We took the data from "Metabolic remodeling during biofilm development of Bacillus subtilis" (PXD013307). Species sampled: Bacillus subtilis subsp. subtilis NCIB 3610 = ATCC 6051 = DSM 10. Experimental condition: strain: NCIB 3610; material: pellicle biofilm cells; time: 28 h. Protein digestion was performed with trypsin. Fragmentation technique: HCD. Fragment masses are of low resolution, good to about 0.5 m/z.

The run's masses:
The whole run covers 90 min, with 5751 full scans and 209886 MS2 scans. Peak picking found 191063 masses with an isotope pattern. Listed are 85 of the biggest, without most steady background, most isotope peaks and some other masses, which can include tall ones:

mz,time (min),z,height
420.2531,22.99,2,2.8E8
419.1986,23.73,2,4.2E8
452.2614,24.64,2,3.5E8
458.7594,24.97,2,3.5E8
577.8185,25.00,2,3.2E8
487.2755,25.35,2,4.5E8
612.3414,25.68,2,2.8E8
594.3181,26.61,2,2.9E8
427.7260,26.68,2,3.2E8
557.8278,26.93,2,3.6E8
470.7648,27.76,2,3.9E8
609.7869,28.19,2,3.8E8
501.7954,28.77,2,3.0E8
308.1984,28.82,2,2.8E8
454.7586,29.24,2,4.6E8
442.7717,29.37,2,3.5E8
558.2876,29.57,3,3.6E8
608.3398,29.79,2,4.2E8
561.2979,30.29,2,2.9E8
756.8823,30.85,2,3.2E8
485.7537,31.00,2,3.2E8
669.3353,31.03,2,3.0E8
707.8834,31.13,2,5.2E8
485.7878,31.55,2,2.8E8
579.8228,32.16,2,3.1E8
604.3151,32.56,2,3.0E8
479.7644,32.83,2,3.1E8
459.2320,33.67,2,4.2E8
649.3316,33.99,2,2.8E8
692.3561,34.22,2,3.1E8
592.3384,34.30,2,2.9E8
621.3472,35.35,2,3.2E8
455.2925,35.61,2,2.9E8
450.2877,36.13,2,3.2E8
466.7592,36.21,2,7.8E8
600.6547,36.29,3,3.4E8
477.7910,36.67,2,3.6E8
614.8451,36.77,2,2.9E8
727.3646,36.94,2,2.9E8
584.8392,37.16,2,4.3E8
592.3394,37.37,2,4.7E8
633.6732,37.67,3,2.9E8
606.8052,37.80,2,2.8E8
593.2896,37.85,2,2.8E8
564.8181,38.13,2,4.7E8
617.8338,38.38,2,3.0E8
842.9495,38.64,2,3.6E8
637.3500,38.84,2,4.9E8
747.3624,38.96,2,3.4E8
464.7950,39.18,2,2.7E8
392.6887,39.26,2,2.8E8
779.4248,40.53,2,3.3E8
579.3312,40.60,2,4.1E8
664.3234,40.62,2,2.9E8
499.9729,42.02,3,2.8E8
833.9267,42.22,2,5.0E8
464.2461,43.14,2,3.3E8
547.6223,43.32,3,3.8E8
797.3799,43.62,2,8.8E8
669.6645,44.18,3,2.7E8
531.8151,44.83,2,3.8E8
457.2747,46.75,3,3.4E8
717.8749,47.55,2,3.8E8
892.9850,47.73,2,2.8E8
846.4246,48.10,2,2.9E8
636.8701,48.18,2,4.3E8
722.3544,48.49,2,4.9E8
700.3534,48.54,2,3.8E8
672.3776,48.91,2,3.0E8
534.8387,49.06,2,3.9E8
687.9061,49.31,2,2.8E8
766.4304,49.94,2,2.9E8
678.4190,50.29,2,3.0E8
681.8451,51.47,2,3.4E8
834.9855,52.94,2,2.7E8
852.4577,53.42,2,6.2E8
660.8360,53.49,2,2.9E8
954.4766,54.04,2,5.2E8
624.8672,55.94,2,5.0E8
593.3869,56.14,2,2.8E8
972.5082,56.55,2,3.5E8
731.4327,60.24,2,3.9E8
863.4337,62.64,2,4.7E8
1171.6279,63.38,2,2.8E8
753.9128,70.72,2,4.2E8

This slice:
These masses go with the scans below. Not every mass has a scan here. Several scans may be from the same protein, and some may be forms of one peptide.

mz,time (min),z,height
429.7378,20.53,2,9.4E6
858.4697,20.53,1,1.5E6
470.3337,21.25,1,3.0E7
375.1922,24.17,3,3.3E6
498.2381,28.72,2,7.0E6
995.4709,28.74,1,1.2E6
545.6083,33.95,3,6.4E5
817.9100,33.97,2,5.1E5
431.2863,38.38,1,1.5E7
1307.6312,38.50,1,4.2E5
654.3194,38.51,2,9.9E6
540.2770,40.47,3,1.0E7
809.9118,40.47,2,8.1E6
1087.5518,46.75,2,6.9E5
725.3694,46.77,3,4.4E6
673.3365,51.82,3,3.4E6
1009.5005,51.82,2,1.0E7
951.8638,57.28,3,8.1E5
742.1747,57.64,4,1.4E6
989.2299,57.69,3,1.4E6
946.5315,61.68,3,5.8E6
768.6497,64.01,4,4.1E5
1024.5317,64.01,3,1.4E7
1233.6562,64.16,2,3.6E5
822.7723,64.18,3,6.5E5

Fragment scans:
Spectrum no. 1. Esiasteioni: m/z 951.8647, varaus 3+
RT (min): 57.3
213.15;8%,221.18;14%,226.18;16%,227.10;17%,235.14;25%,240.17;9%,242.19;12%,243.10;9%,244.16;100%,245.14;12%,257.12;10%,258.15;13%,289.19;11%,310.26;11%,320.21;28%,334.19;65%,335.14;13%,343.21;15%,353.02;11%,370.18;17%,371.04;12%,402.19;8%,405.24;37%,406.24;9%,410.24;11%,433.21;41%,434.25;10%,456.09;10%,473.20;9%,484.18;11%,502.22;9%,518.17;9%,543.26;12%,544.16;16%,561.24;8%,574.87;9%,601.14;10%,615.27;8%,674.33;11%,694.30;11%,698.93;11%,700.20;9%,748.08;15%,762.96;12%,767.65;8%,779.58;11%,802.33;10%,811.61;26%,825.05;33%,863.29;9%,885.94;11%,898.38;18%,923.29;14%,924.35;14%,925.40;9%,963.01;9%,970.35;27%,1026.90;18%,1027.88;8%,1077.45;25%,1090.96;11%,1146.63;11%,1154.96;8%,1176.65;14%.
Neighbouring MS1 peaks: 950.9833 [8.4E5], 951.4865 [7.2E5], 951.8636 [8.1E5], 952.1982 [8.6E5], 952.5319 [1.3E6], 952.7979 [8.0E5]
Candidate: IGYVIQQIGLFPHM[+15.9949]TIQQNISLVPK
Assignment confidence: 0.99
Alternatives: none close
Source protein: Glycine betaine/carnitine/choline transport ATP-binding protein OpuCA (opuCA, O34992) (or a close relative)
Peak labels: y2-H2O 226.18 | y2-NH3 227.10 | y2 244.16 | b3 334.19 | y3 343.21 | b7²⁺ 402.19 | a4 405.24 | b4 433.21 | b4 isotope 434.25 | y5 543.26 | b6 674.33 | y12²⁺ 694.30 | y13²⁺ 762.96 | y14²⁺ 811.61 | y18²⁺ 1026.90 | y20²⁺ 1154.96

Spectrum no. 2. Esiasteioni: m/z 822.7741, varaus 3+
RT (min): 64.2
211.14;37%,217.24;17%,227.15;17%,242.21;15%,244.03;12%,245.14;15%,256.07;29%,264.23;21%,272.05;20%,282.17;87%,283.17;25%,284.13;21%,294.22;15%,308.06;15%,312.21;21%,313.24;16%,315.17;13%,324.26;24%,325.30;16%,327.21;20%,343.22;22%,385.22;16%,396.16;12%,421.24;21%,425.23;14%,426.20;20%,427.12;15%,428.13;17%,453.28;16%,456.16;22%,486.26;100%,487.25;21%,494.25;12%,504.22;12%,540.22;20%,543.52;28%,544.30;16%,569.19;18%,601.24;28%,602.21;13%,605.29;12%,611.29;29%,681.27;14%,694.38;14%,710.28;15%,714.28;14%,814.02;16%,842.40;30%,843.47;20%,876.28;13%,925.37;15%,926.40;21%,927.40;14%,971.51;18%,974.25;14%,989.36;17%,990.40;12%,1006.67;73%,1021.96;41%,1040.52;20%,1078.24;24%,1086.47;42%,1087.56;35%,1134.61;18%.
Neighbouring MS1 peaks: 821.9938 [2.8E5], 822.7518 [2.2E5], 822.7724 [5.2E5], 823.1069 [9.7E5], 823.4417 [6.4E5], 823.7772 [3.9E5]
Candidate: ALAAEPPLILM[+15.9949]DEPFGALDPITR
Assignment confidence: 0.90
Alternatives: none close
Source protein: Glycine betaine/carnitine/choline transport ATP-binding protein OpuCA (opuCA, O34992) (or a close relative)
Peak labels: b3 256.07 | b4 327.21 | a5 428.13 | b5 456.16 | y4 486.26 | y4 isotope 487.25 | y5 601.24 | y5 isotope 602.21 | y6 714.28 | y8 842.40 | y8 isotope 843.47 | b10-H2O or y9-H2O 971.51 | y10 1086.47 | y10 isotope 1087.56

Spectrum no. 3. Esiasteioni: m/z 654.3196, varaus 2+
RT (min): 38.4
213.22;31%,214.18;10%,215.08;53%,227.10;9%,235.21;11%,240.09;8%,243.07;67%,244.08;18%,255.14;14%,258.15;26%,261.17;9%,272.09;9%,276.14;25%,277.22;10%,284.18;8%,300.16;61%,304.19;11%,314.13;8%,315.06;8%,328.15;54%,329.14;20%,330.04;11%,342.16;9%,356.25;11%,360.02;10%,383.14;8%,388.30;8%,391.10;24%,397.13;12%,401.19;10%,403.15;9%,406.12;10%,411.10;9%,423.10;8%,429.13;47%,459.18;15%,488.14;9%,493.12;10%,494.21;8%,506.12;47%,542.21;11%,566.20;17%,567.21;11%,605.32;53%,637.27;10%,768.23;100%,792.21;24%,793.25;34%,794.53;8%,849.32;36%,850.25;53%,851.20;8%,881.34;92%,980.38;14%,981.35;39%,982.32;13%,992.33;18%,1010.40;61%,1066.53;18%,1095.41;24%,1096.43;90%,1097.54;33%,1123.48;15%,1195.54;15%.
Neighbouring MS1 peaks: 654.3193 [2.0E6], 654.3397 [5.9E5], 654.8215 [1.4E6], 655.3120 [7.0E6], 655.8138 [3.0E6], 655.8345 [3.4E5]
Candidate: LVDMGPEYLDR
Assignment confidence: 0.99
Alternatives: none close
Source protein: Glycine betaine/carnitine/choline transport ATP-binding protein OpuCA (opuCA, O34992)
Peak labels: b2 213.22 | y2-H2O 272.09 | a3 300.16 | b3 328.15 | y3 403.15 | b4 459.18 | y4 566.20 | y6 792.21 | y7 849.32 | y8 980.38 | y9 1095.41

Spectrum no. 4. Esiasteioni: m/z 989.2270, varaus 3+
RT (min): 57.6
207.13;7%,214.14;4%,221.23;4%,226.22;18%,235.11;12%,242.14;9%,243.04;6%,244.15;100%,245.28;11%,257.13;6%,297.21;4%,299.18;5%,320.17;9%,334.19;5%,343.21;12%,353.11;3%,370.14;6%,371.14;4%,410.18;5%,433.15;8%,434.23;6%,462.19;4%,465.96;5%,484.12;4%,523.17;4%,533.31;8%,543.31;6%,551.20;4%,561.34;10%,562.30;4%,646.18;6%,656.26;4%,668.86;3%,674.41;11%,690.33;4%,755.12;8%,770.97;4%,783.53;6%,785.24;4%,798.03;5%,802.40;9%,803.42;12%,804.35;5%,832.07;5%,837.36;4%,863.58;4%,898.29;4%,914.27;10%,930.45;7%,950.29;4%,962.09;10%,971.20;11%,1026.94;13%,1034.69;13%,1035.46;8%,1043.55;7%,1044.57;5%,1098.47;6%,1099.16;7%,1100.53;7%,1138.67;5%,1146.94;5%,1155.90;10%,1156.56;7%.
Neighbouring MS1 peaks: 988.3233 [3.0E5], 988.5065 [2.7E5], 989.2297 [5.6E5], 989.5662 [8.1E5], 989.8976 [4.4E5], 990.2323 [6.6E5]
Candidate: KIGYVIQQIGLFPHMTIQQNISLVPK
Assignment confidence: 0.99
Alternatives: none close
Source protein: Glycine betaine/carnitine/choline transport ATP-binding protein OpuCA (opuCA, O34992) (or a close relative)
Peak labels: a2 214.14 | y2-H2O 226.22 | b2 242.14 | y2 244.15 | b3 299.18 | y3 343.21 | b4 462.19 | a5 533.31 | b5 561.34 | b5 isotope 562.30 | b6 674.41 | y13²⁺ 755.12 | b14²⁺ 798.03 | b7 802.40 | y14²⁺ 803.42 | b15²⁺ 863.58 | b16²⁺ 914.27 | b8 930.45 | b18²⁺ 1034.69 | b9 1043.55 | b9 isotope 1044.57 | b10 1100.53 | b20²⁺ 1155.90

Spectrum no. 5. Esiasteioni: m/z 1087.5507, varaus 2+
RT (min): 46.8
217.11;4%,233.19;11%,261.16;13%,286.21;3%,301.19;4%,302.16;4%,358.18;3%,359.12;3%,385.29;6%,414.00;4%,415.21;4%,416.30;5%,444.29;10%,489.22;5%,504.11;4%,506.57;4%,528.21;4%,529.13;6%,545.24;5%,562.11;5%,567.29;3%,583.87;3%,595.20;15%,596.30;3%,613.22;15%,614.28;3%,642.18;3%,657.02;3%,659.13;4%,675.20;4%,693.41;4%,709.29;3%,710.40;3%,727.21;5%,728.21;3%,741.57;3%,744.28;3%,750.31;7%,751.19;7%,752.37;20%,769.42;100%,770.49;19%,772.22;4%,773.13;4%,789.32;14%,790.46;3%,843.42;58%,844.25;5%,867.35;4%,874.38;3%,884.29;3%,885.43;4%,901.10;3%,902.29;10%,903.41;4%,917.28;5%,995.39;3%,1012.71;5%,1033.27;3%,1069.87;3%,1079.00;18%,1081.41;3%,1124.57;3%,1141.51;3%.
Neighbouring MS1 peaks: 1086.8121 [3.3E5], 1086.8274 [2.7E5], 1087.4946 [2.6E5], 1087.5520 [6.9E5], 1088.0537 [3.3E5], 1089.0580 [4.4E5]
Candidate: IFIDGENIMEQDPVELRR
Assignment confidence: 0.99
Alternatives: none close
Source protein: Glycine betaine/carnitine/choline transport ATP-binding protein OpuCA (opuCA, O34992)
Peak labels: a2 233.19 | b2 261.16 | y3 444.29 | b4 489.22 | b5-H2O 528.21 | b6 675.20 | y12²⁺ 750.31 | y6-NH3 752.37 | y6 769.42 | y6 isotope 770.49 | b7-NH3 772.22 | b7 789.32 | b7 isotope 790.46 | y14²⁺ 843.42 | a8 874.38 | b8-NH3 885.43 | b8 902.29 | b8 isotope 903.41 | y9-NH3 1124.57 | y9 1141.51

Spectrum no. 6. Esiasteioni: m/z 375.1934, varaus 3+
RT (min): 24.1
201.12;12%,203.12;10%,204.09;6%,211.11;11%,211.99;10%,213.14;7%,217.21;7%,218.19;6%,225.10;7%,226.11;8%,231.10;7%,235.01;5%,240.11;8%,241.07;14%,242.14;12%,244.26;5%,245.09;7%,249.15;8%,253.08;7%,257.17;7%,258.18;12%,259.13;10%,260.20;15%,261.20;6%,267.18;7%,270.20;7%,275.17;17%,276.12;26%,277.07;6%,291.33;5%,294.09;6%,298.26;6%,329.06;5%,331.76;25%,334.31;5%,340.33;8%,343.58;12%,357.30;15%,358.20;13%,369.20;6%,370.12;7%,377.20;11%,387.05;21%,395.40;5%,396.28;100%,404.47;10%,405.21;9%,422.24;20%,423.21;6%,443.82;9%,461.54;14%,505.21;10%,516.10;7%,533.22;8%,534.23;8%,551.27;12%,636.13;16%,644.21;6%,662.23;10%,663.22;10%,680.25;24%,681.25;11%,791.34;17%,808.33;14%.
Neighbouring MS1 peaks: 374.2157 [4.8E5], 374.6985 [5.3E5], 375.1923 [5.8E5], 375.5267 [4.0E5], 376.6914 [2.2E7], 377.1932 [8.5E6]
Candidate: DSLQEEFKK
Assignment confidence: 0.99
Alternatives: none close
Source protein: Glycine betaine/carnitine/choline transport ATP-binding protein OpuCA (opuCA, O34992) (or a close relative)
Peak labels: b2 203.12 | y2-H2O 257.17 | y2-NH3 258.18 | y2 275.17 | y4²⁺ 276.12 | y3-NH3 or y6²⁺ 405.21 | y3 422.24 | y3 isotope 423.21 | y7²⁺ 461.54 | y8²⁺ 505.21 | y4 551.27 | y5 680.25 | y5 isotope 681.25 | y6-NH3 791.34 | y6 808.33

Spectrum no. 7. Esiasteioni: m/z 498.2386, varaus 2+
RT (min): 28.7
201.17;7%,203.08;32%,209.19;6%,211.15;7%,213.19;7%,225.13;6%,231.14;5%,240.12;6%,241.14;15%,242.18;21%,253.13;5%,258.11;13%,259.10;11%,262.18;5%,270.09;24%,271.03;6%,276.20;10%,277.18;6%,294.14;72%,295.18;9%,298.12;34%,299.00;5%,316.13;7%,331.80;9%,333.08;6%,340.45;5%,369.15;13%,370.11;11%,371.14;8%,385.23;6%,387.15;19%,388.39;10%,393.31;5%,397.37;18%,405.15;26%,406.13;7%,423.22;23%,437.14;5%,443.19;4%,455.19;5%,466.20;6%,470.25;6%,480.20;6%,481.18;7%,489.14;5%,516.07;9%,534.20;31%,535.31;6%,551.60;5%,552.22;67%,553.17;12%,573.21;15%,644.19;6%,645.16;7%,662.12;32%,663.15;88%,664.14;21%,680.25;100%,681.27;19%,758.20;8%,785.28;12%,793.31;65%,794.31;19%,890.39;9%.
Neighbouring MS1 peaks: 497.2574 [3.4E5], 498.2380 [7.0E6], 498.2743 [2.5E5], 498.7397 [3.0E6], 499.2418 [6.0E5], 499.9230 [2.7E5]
Compared with scan 6, the neutral mass is about 128.10 Da lighter. Shared peaks include scan 6's b2. Moved by the same mass, divided by the ion's charge: that scan's y3 to 294.14 (y2 here), y4 to 423.22 (y3 here), y5 to 552.22 (y4 here), y6 to 680.25 (y5 here), y7²⁺ to 397.37 (y6²⁺ here).
Candidate: DSLQEEFK
Assignment confidence: 0.99
Alternatives: none close
Source protein: Glycine betaine/carnitine/choline transport ATP-binding protein OpuCA (opuCA, O34992) (or a close relative)
Peak labels: b2 203.08 | y2-H2O 276.20 | y2 294.14 | b3-H2O 298.12 | b3 316.13 | y5-H2O²⁺ 331.80 | y6²⁺ 397.37 | y3-H2O 405.15 | y3 423.22 | y4 552.22 | y4 isotope 553.17 | b5 573.21 | y5 680.25 | y5 isotope 681.27 | y6 793.31 | y6 isotope 794.31

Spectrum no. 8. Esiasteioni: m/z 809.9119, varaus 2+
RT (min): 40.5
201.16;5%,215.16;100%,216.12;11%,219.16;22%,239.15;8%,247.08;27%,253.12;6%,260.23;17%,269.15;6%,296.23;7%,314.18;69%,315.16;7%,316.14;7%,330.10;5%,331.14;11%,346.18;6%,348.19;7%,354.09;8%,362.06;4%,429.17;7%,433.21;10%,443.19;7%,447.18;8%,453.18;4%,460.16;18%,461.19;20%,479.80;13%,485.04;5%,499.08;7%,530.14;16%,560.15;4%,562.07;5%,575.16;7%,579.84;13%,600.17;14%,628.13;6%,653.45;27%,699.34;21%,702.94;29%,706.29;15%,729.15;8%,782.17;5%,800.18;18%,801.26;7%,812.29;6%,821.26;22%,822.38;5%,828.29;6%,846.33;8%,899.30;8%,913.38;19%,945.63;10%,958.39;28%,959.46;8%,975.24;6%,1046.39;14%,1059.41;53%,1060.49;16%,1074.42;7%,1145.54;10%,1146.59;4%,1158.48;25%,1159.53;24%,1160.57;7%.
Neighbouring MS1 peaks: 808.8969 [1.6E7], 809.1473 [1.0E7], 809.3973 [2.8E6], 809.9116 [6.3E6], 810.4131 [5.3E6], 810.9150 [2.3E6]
Candidate: TIVFVTHDMDEAIK
Assignment confidence: 0.99
Alternatives: none close
Source protein: Glycine betaine/carnitine/choline transport ATP-binding protein OpuCA (opuCA, O34992) (or a close relative)
Peak labels: b2 215.16 | y2 260.23 | b3-H2O 296.23 | b3 314.18 | y3 331.14 | a4 433.21 | y4 460.16 | b4 461.19 | y8²⁺ 479.80 | y9²⁺ 530.14 | b5 560.15 | y5 575.16 | y10²⁺ 579.84 | y11²⁺ 653.45 | y12²⁺ 702.94 | y6 706.29 | y7 821.26 | y7 isotope 822.38 | b8 913.38 | y8 958.39 | y8 isotope 959.46 | y9 1059.41 | y9 isotope 1060.49 | y10 1158.48 | b10 1159.53 | b10 isotope 1160.57

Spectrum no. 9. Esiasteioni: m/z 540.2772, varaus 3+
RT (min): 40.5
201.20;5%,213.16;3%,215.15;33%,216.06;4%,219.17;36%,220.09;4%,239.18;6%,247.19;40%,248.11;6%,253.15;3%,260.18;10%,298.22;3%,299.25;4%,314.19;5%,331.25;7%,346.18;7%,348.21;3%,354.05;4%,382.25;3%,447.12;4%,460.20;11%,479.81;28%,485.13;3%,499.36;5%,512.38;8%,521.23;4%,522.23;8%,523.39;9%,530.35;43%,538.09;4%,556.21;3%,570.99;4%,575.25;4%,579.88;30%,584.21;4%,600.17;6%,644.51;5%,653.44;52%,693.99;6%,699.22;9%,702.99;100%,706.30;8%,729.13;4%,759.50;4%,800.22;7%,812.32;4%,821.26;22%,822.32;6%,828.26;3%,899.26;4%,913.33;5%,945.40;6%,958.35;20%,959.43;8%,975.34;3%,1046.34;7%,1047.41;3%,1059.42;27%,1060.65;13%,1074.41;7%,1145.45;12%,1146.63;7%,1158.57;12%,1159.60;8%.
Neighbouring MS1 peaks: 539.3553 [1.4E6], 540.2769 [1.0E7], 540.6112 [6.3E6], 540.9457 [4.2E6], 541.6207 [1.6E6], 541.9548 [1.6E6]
The same neutral mass as scan 8, in a different charge state and at about the same time. Shared peaks include that scan's y8, y8²⁺, y9, y9²⁺, y10, y10²⁺, y11²⁺ and y12²⁺.
Candidate: TIVFVTHDMDEAIK
Assignment confidence: 0.99
Alternatives: none close
Source protein: Glycine betaine/carnitine/choline transport ATP-binding protein OpuCA (opuCA, O34992) (or a close relative)
Peak labels: b2 215.15 | y2 260.18 | y3 331.25 | y4 460.20 | y8²⁺ 479.81 | y9²⁺ 530.35 | y5 575.25 | y10²⁺ 579.88 | y11²⁺ 653.44 | y12²⁺ 702.99 | y6 706.30 | y13²⁺ 759.50 | y7 821.26 | y7 isotope 822.32 | y8 958.35 | y8 isotope 959.43 | y9 1059.42 | y10 1158.57

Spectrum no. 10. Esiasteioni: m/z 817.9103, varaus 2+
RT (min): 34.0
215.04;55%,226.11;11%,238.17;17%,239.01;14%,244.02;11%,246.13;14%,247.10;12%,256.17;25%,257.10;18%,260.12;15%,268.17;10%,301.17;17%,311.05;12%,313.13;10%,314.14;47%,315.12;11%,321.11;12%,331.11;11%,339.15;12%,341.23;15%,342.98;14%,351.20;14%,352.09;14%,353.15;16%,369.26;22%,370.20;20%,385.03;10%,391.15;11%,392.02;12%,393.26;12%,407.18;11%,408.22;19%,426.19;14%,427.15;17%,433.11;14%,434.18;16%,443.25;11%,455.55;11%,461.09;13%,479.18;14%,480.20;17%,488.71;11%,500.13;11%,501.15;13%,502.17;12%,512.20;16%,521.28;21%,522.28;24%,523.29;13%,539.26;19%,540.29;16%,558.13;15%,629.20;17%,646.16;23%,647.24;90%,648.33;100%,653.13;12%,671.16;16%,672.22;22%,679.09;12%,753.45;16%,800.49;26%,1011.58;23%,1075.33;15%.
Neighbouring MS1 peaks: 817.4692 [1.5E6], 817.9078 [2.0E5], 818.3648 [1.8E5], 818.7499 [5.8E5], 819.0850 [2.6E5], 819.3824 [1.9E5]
Against scan 9, the neutral mass is about 16.00 Da heavier. Shared peaks include scan 9's b2, y2 and y3. Shifted by that mass: scan 9's y9 to 1075.33.
Candidate: TIVFVTHDM[+15.9949]DEAIK
Assignment confidence: 0.90
Alternatives: none close
Source protein: Glycine betaine/carnitine/choline transport ATP-binding protein OpuCA (opuCA, O34992) (or a close relative)
Peak labels: b2 215.04 | y2 260.12 | y3-H2O 313.13 | b3 314.14 | y3 331.11 | b4-H2O or y4-NH3 443.25 | b4 461.09 | y9 1075.33

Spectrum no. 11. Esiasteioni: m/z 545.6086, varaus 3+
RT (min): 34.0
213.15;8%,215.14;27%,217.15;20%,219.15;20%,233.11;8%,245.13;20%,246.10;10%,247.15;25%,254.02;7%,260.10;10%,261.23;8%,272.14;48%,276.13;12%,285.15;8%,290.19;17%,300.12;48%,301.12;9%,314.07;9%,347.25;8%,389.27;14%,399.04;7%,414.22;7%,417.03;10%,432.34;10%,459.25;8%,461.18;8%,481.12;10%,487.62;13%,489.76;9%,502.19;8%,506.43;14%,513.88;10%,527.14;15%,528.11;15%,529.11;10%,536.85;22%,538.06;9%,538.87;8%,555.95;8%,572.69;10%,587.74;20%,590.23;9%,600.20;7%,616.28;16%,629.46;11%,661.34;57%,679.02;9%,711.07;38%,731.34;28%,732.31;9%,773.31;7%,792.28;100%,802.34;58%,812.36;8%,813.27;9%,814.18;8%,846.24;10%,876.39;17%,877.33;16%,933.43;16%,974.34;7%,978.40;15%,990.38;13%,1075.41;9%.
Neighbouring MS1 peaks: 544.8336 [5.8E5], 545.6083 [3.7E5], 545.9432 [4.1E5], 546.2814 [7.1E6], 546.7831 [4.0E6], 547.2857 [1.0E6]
The same neutral mass as scan 10, in a different charge state and at about the same time. Shared peaks include that scan's b2, b4, y2 and y9.
Candidate: TIVFVTHDM[+15.9949]DEAIK
Assignment confidence: 0.90
Alternatives: none close
Source protein: Glycine betaine/carnitine/choline transport ATP-binding protein OpuCA (opuCA, O34992) (or a close relative)
Peak labels: b2 215.14 | y2 260.10 | b4 461.18 | y8²⁺ 487.62 | y10²⁺ 587.74 | b6 or y11²⁺ 661.34 | y12²⁺ 711.07 | y8 974.34 | y9 1075.41

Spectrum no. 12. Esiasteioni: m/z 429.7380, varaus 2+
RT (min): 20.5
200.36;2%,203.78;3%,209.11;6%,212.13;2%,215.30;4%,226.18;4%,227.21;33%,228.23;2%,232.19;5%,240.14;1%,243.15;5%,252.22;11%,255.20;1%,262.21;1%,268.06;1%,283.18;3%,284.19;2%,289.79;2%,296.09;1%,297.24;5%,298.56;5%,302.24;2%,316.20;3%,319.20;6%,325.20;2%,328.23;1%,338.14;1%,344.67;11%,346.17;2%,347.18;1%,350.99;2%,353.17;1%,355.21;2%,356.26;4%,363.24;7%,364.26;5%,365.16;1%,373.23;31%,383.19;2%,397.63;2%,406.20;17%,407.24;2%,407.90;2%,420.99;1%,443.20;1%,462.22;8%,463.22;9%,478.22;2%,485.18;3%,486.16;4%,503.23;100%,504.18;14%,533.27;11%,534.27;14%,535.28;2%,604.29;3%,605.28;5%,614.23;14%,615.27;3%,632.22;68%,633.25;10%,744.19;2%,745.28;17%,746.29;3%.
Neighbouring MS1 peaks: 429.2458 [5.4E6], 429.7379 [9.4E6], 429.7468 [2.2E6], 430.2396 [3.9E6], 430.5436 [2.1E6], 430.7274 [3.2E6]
Candidate: LIEPSSGR
Assignment confidence: 0.99
Alternatives: none close
Source protein: Glycine betaine/carnitine/choline transport ATP-binding protein OpuCA (opuCA, O34992)
Peak labels: b2-H2O 209.11 | b2 227.21 | y2 232.19 | y5²⁺ 252.22 | y3 319.20 | b3 356.26 | y7²⁺ 373.23 | y4 406.20 | y4 isotope 407.24 | y5-H2O 485.18 | y5-NH3 486.16 | y5 503.23 | y5 isotope 504.18 | y6-H2O 614.23 | y6 632.22 | y6 isotope 633.25 | y7 745.28 | y7 isotope 746.29

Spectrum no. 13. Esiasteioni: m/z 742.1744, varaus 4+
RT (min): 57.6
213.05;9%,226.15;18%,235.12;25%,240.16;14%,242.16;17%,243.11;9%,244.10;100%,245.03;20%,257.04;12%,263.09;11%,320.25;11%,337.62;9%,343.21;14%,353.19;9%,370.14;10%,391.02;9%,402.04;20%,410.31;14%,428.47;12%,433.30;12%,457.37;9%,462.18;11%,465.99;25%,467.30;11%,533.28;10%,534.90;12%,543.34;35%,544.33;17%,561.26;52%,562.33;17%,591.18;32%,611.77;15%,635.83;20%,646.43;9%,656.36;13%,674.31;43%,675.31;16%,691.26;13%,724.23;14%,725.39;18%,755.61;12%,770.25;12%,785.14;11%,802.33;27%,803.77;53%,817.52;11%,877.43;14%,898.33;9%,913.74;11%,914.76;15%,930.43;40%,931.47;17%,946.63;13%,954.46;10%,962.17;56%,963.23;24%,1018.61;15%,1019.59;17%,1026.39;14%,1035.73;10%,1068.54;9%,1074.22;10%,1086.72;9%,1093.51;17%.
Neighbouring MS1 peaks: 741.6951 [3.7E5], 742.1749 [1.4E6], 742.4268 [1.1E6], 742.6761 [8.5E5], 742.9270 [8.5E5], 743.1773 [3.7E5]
The same neutral mass as scan 4, at another charge and at about the same time. Recurring here: scan 4's b2, b4, b5, b6, b8, y2, y3 and y14²⁺.
Candidate: KIGYVIQQIGLFPHMTIQQNISLVPK
Assignment confidence: 0.99
Alternatives: none close
Source protein: Glycine betaine/carnitine/choline transport ATP-binding protein OpuCA (opuCA, O34992) (or a close relative)
Peak labels: b2 242.16 | y2 244.10 | b6²⁺ 337.62 | y3 343.21 | b4 462.18 | a5 533.28 | y5 543.34 | y5 isotope 544.33 | b5 561.26 | b5 isotope 562.33 | y6 656.36 | b6 674.31 | b6 isotope 675.31 | y14²⁺ 803.77 | y15²⁺ 877.43 | y8 898.33 | b8 930.43 | b8 isotope 931.47 | y17²⁺ 962.17 | y18²⁺ 1018.61

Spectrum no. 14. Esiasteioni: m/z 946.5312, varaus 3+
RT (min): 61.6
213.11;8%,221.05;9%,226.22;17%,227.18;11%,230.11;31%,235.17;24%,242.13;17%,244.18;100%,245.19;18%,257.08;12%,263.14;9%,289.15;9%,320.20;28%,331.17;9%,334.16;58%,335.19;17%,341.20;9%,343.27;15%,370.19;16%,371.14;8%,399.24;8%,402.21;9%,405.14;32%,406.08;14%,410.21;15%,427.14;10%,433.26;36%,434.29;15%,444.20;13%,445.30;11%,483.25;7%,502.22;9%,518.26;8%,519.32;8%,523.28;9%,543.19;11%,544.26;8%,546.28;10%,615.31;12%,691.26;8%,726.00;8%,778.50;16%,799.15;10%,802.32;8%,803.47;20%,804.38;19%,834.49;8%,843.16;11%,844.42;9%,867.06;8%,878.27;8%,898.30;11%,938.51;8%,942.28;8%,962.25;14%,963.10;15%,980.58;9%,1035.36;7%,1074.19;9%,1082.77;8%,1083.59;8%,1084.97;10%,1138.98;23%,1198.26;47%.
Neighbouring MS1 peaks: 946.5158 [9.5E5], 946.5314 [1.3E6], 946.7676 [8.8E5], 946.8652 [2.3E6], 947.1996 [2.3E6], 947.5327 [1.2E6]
Compared with scan 1, the neutral mass is about 16.00 Da lighter. Shared peaks include scan 1's b3, b4, y2, y3 and y5. Shifted by that mass, divided by the ion's charge: that scan's y14²⁺ to 803.47.
Candidate: IGYVIQQIGLFPHMTIQQNISLVPK
Assignment confidence: 0.99
Alternatives: none close
Source protein: Glycine betaine/carnitine/choline transport ATP-binding protein OpuCA (opuCA, O34992) (or a close relative)
Peak labels: y2-H2O 226.22 | y2 244.18 | b3 334.16 | y3 343.27 | b4 433.26 | y5 543.19 | b5 546.28 | b7 802.32 | y14²⁺ 803.47

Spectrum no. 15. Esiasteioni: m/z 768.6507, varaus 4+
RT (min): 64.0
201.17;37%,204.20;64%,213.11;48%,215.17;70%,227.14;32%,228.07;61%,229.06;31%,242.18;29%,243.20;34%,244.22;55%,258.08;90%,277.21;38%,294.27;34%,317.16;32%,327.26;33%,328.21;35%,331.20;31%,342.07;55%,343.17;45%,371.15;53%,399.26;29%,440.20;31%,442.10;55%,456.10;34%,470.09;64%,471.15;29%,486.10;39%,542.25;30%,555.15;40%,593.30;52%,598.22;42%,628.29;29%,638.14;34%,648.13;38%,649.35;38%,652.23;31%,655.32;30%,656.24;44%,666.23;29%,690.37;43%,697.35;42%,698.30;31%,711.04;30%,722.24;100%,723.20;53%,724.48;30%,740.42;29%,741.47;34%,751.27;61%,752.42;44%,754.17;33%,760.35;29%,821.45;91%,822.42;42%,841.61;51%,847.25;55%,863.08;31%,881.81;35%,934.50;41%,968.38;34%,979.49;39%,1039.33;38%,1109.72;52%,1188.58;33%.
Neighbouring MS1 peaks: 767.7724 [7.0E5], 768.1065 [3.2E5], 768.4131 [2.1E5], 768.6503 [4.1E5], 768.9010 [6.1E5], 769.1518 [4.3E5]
Candidate: AGEIVQVGTPDEILRNPANEFVEEFIGK
Assignment confidence: 0.99
Alternatives: none close
Source protein: Glycine betaine/carnitine/choline transport ATP-binding protein OpuCA (opuCA, O34992)
Peak labels: y2 204.20 | b3 258.08 | y3 317.16 | b4 371.15 | y5 593.30 | b6 598.22 | b13²⁺ 655.32 | b7 697.35 | y6 722.24 | y6 isotope 723.20 | y7 821.45 | y7 isotope 822.42 | b16²⁺ 847.25 | y15²⁺ 881.81 | b10-H2O 934.50 | y8 968.38 | y21²⁺ 1188.58

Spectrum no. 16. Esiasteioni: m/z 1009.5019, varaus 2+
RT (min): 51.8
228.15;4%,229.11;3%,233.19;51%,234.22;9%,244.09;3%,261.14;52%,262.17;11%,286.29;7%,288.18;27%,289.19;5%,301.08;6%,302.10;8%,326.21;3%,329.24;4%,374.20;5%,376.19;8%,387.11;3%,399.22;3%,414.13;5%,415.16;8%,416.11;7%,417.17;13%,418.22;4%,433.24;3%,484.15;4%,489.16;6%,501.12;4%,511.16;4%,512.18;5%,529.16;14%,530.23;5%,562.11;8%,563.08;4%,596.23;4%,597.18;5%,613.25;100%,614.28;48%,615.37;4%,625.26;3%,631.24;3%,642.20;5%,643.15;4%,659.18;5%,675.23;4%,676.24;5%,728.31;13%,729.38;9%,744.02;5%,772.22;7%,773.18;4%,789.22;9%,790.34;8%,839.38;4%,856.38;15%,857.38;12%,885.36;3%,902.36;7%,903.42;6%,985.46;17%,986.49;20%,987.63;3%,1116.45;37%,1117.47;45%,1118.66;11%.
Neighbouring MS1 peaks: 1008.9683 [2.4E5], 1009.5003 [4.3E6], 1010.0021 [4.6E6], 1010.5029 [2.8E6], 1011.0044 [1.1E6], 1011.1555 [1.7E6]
Against scan 5, this peptide measures about 156.10 Da lighter. The peaks in common include scan 5's b2, b4, b6, b7 and b8. Shifted by that mass: scan 5's y3 to 288.18 (y2 here), y6 to 613.25 (y5 here), y9 to 985.46 (y8 here).
Candidate: IFIDGENIMEQDPVELR
Assignment confidence: 0.99
Alternatives: none close
Source protein: Glycine betaine/carnitine/choline transport ATP-binding protein OpuCA (opuCA, O34992)
Peak labels: a2 233.19 | b2 261.14 | y2 288.18 | b3 374.20 | y3-H2O 399.22 | y3 417.17 | y3 isotope 418.22 | b4 489.16 | b5-NH3 529.16 | b5-NH3 isotope 530.23 | y5-NH3 596.23 | y5 613.25 | y5 isotope 614.28 | b6 675.23 | y6 728.31 | b7-NH3 772.22 | b7-NH3 isotope 773.18 | b7 789.22 | y7-NH3 839.38 | y7 856.38 | b8-NH3 885.36 | b8 902.36 | y8 985.46 | y9 1116.45

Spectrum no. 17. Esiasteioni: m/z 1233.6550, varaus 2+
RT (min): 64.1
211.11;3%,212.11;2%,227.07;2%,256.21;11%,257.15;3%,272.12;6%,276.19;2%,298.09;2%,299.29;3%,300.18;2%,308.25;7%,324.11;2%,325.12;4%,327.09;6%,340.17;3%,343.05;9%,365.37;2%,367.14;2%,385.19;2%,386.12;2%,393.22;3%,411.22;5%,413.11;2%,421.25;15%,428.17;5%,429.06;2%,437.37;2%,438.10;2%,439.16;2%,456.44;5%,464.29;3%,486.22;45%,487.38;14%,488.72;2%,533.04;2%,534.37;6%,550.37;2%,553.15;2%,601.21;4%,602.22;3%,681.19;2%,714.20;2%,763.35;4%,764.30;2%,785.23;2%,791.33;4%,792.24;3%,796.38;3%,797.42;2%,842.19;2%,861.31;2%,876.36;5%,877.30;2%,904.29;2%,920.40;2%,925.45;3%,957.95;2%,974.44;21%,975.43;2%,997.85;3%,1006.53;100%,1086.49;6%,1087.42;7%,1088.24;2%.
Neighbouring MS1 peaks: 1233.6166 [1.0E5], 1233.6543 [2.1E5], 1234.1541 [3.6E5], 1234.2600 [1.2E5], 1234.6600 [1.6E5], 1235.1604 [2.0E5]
Same neutral mass as scan 2, at another charge and at about the same time. Recurring here: scan 2's b3, b4, y4, y5, y6 and y10.
Candidate: ALAAEPPLILM[+15.9949]DEPFGALDPITR
Assignment confidence: 0.99
Alternatives: none close
Source protein: Glycine betaine/carnitine/choline transport ATP-binding protein OpuCA (opuCA, O34992) (or a close relative)
Peak labels: b3 256.21 | y2 276.19 | b4 327.09 | a5 428.17 | y4 486.22 | y4 isotope 487.38 | y5 601.21 | y6 714.20 | b8 763.35 | b8 isotope 764.30 | b9 876.36 | b9 isotope 877.30 | y18²⁺ 1006.53 | y10 1086.49

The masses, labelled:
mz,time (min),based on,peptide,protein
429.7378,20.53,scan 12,LIEPSSGR,opuCA
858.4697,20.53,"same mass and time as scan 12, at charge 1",LIEPSSGR,opuCA
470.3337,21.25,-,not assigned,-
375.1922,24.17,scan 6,DSLQEEFKK,opuCA (or a close relative)
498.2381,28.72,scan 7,DSLQEEFK,opuCA (or a close relative)
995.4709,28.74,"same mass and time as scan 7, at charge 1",DSLQEEFK,opuCA (or a close relative)
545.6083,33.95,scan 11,TIVFVTHDM[+15.9949]DEAIK,opuCA (or a close relative)
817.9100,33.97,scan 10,TIVFVTHDM[+15.9949]DEAIK,opuCA (or a close relative)
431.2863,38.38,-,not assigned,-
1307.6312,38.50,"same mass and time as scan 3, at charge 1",LVDMGPEYLDR,opuCA
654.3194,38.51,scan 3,LVDMGPEYLDR,opuCA
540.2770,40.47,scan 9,TIVFVTHDMDEAIK,opuCA (or a close relative)
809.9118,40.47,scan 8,TIVFVTHDMDEAIK,opuCA (or a close relative)
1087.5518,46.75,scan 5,IFIDGENIMEQDPVELRR,opuCA
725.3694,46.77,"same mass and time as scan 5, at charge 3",IFIDGENIMEQDPVELRR,opuCA
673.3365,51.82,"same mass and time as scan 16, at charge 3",IFIDGENIMEQDPVELR,opuCA
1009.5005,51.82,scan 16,IFIDGENIMEQDPVELR,opuCA
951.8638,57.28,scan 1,IGYVIQQIGLFPHM[+15.9949]TIQQNISLVPK,opuCA (or a close relative)
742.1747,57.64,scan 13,KIGYVIQQIGLFPHMTIQQNISLVPK,opuCA (or a close relative)
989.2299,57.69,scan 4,KIGYVIQQIGLFPHMTIQQNISLVPK,opuCA (or a close relative)
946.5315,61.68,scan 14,IGYVIQQIGLFPHMTIQQNISLVPK,opuCA (or a close relative)
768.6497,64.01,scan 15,AGEIVQVGTPDEILRNPANEFVEEFIGK,opuCA
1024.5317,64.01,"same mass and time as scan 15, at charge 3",AGEIVQVGTPDEILRNPANEFVEEFIGK,opuCA
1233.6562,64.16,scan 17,ALAAEPPLILM[+15.9949]DEPFGALDPITR,opuCA (or a close relative)
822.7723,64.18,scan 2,ALAAEPPLILM[+15.9949]DEPFGALDPITR,opuCA (or a close relative)

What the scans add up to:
- Scans 1, 2, 3, 4, 5, 6, 7, 8, 9, 10, 11, 12, 13, 14, 15, 16 and 17: 11 peptides of Glycine betaine/carnitine/choline transport ATP-binding protein OpuCA (opuCA, O34992). These scans cover residues 51-102, 121-131, 149-180, 188-201 and 211-238 of its 380 residues. 6 of the peptides could also come from a close relative.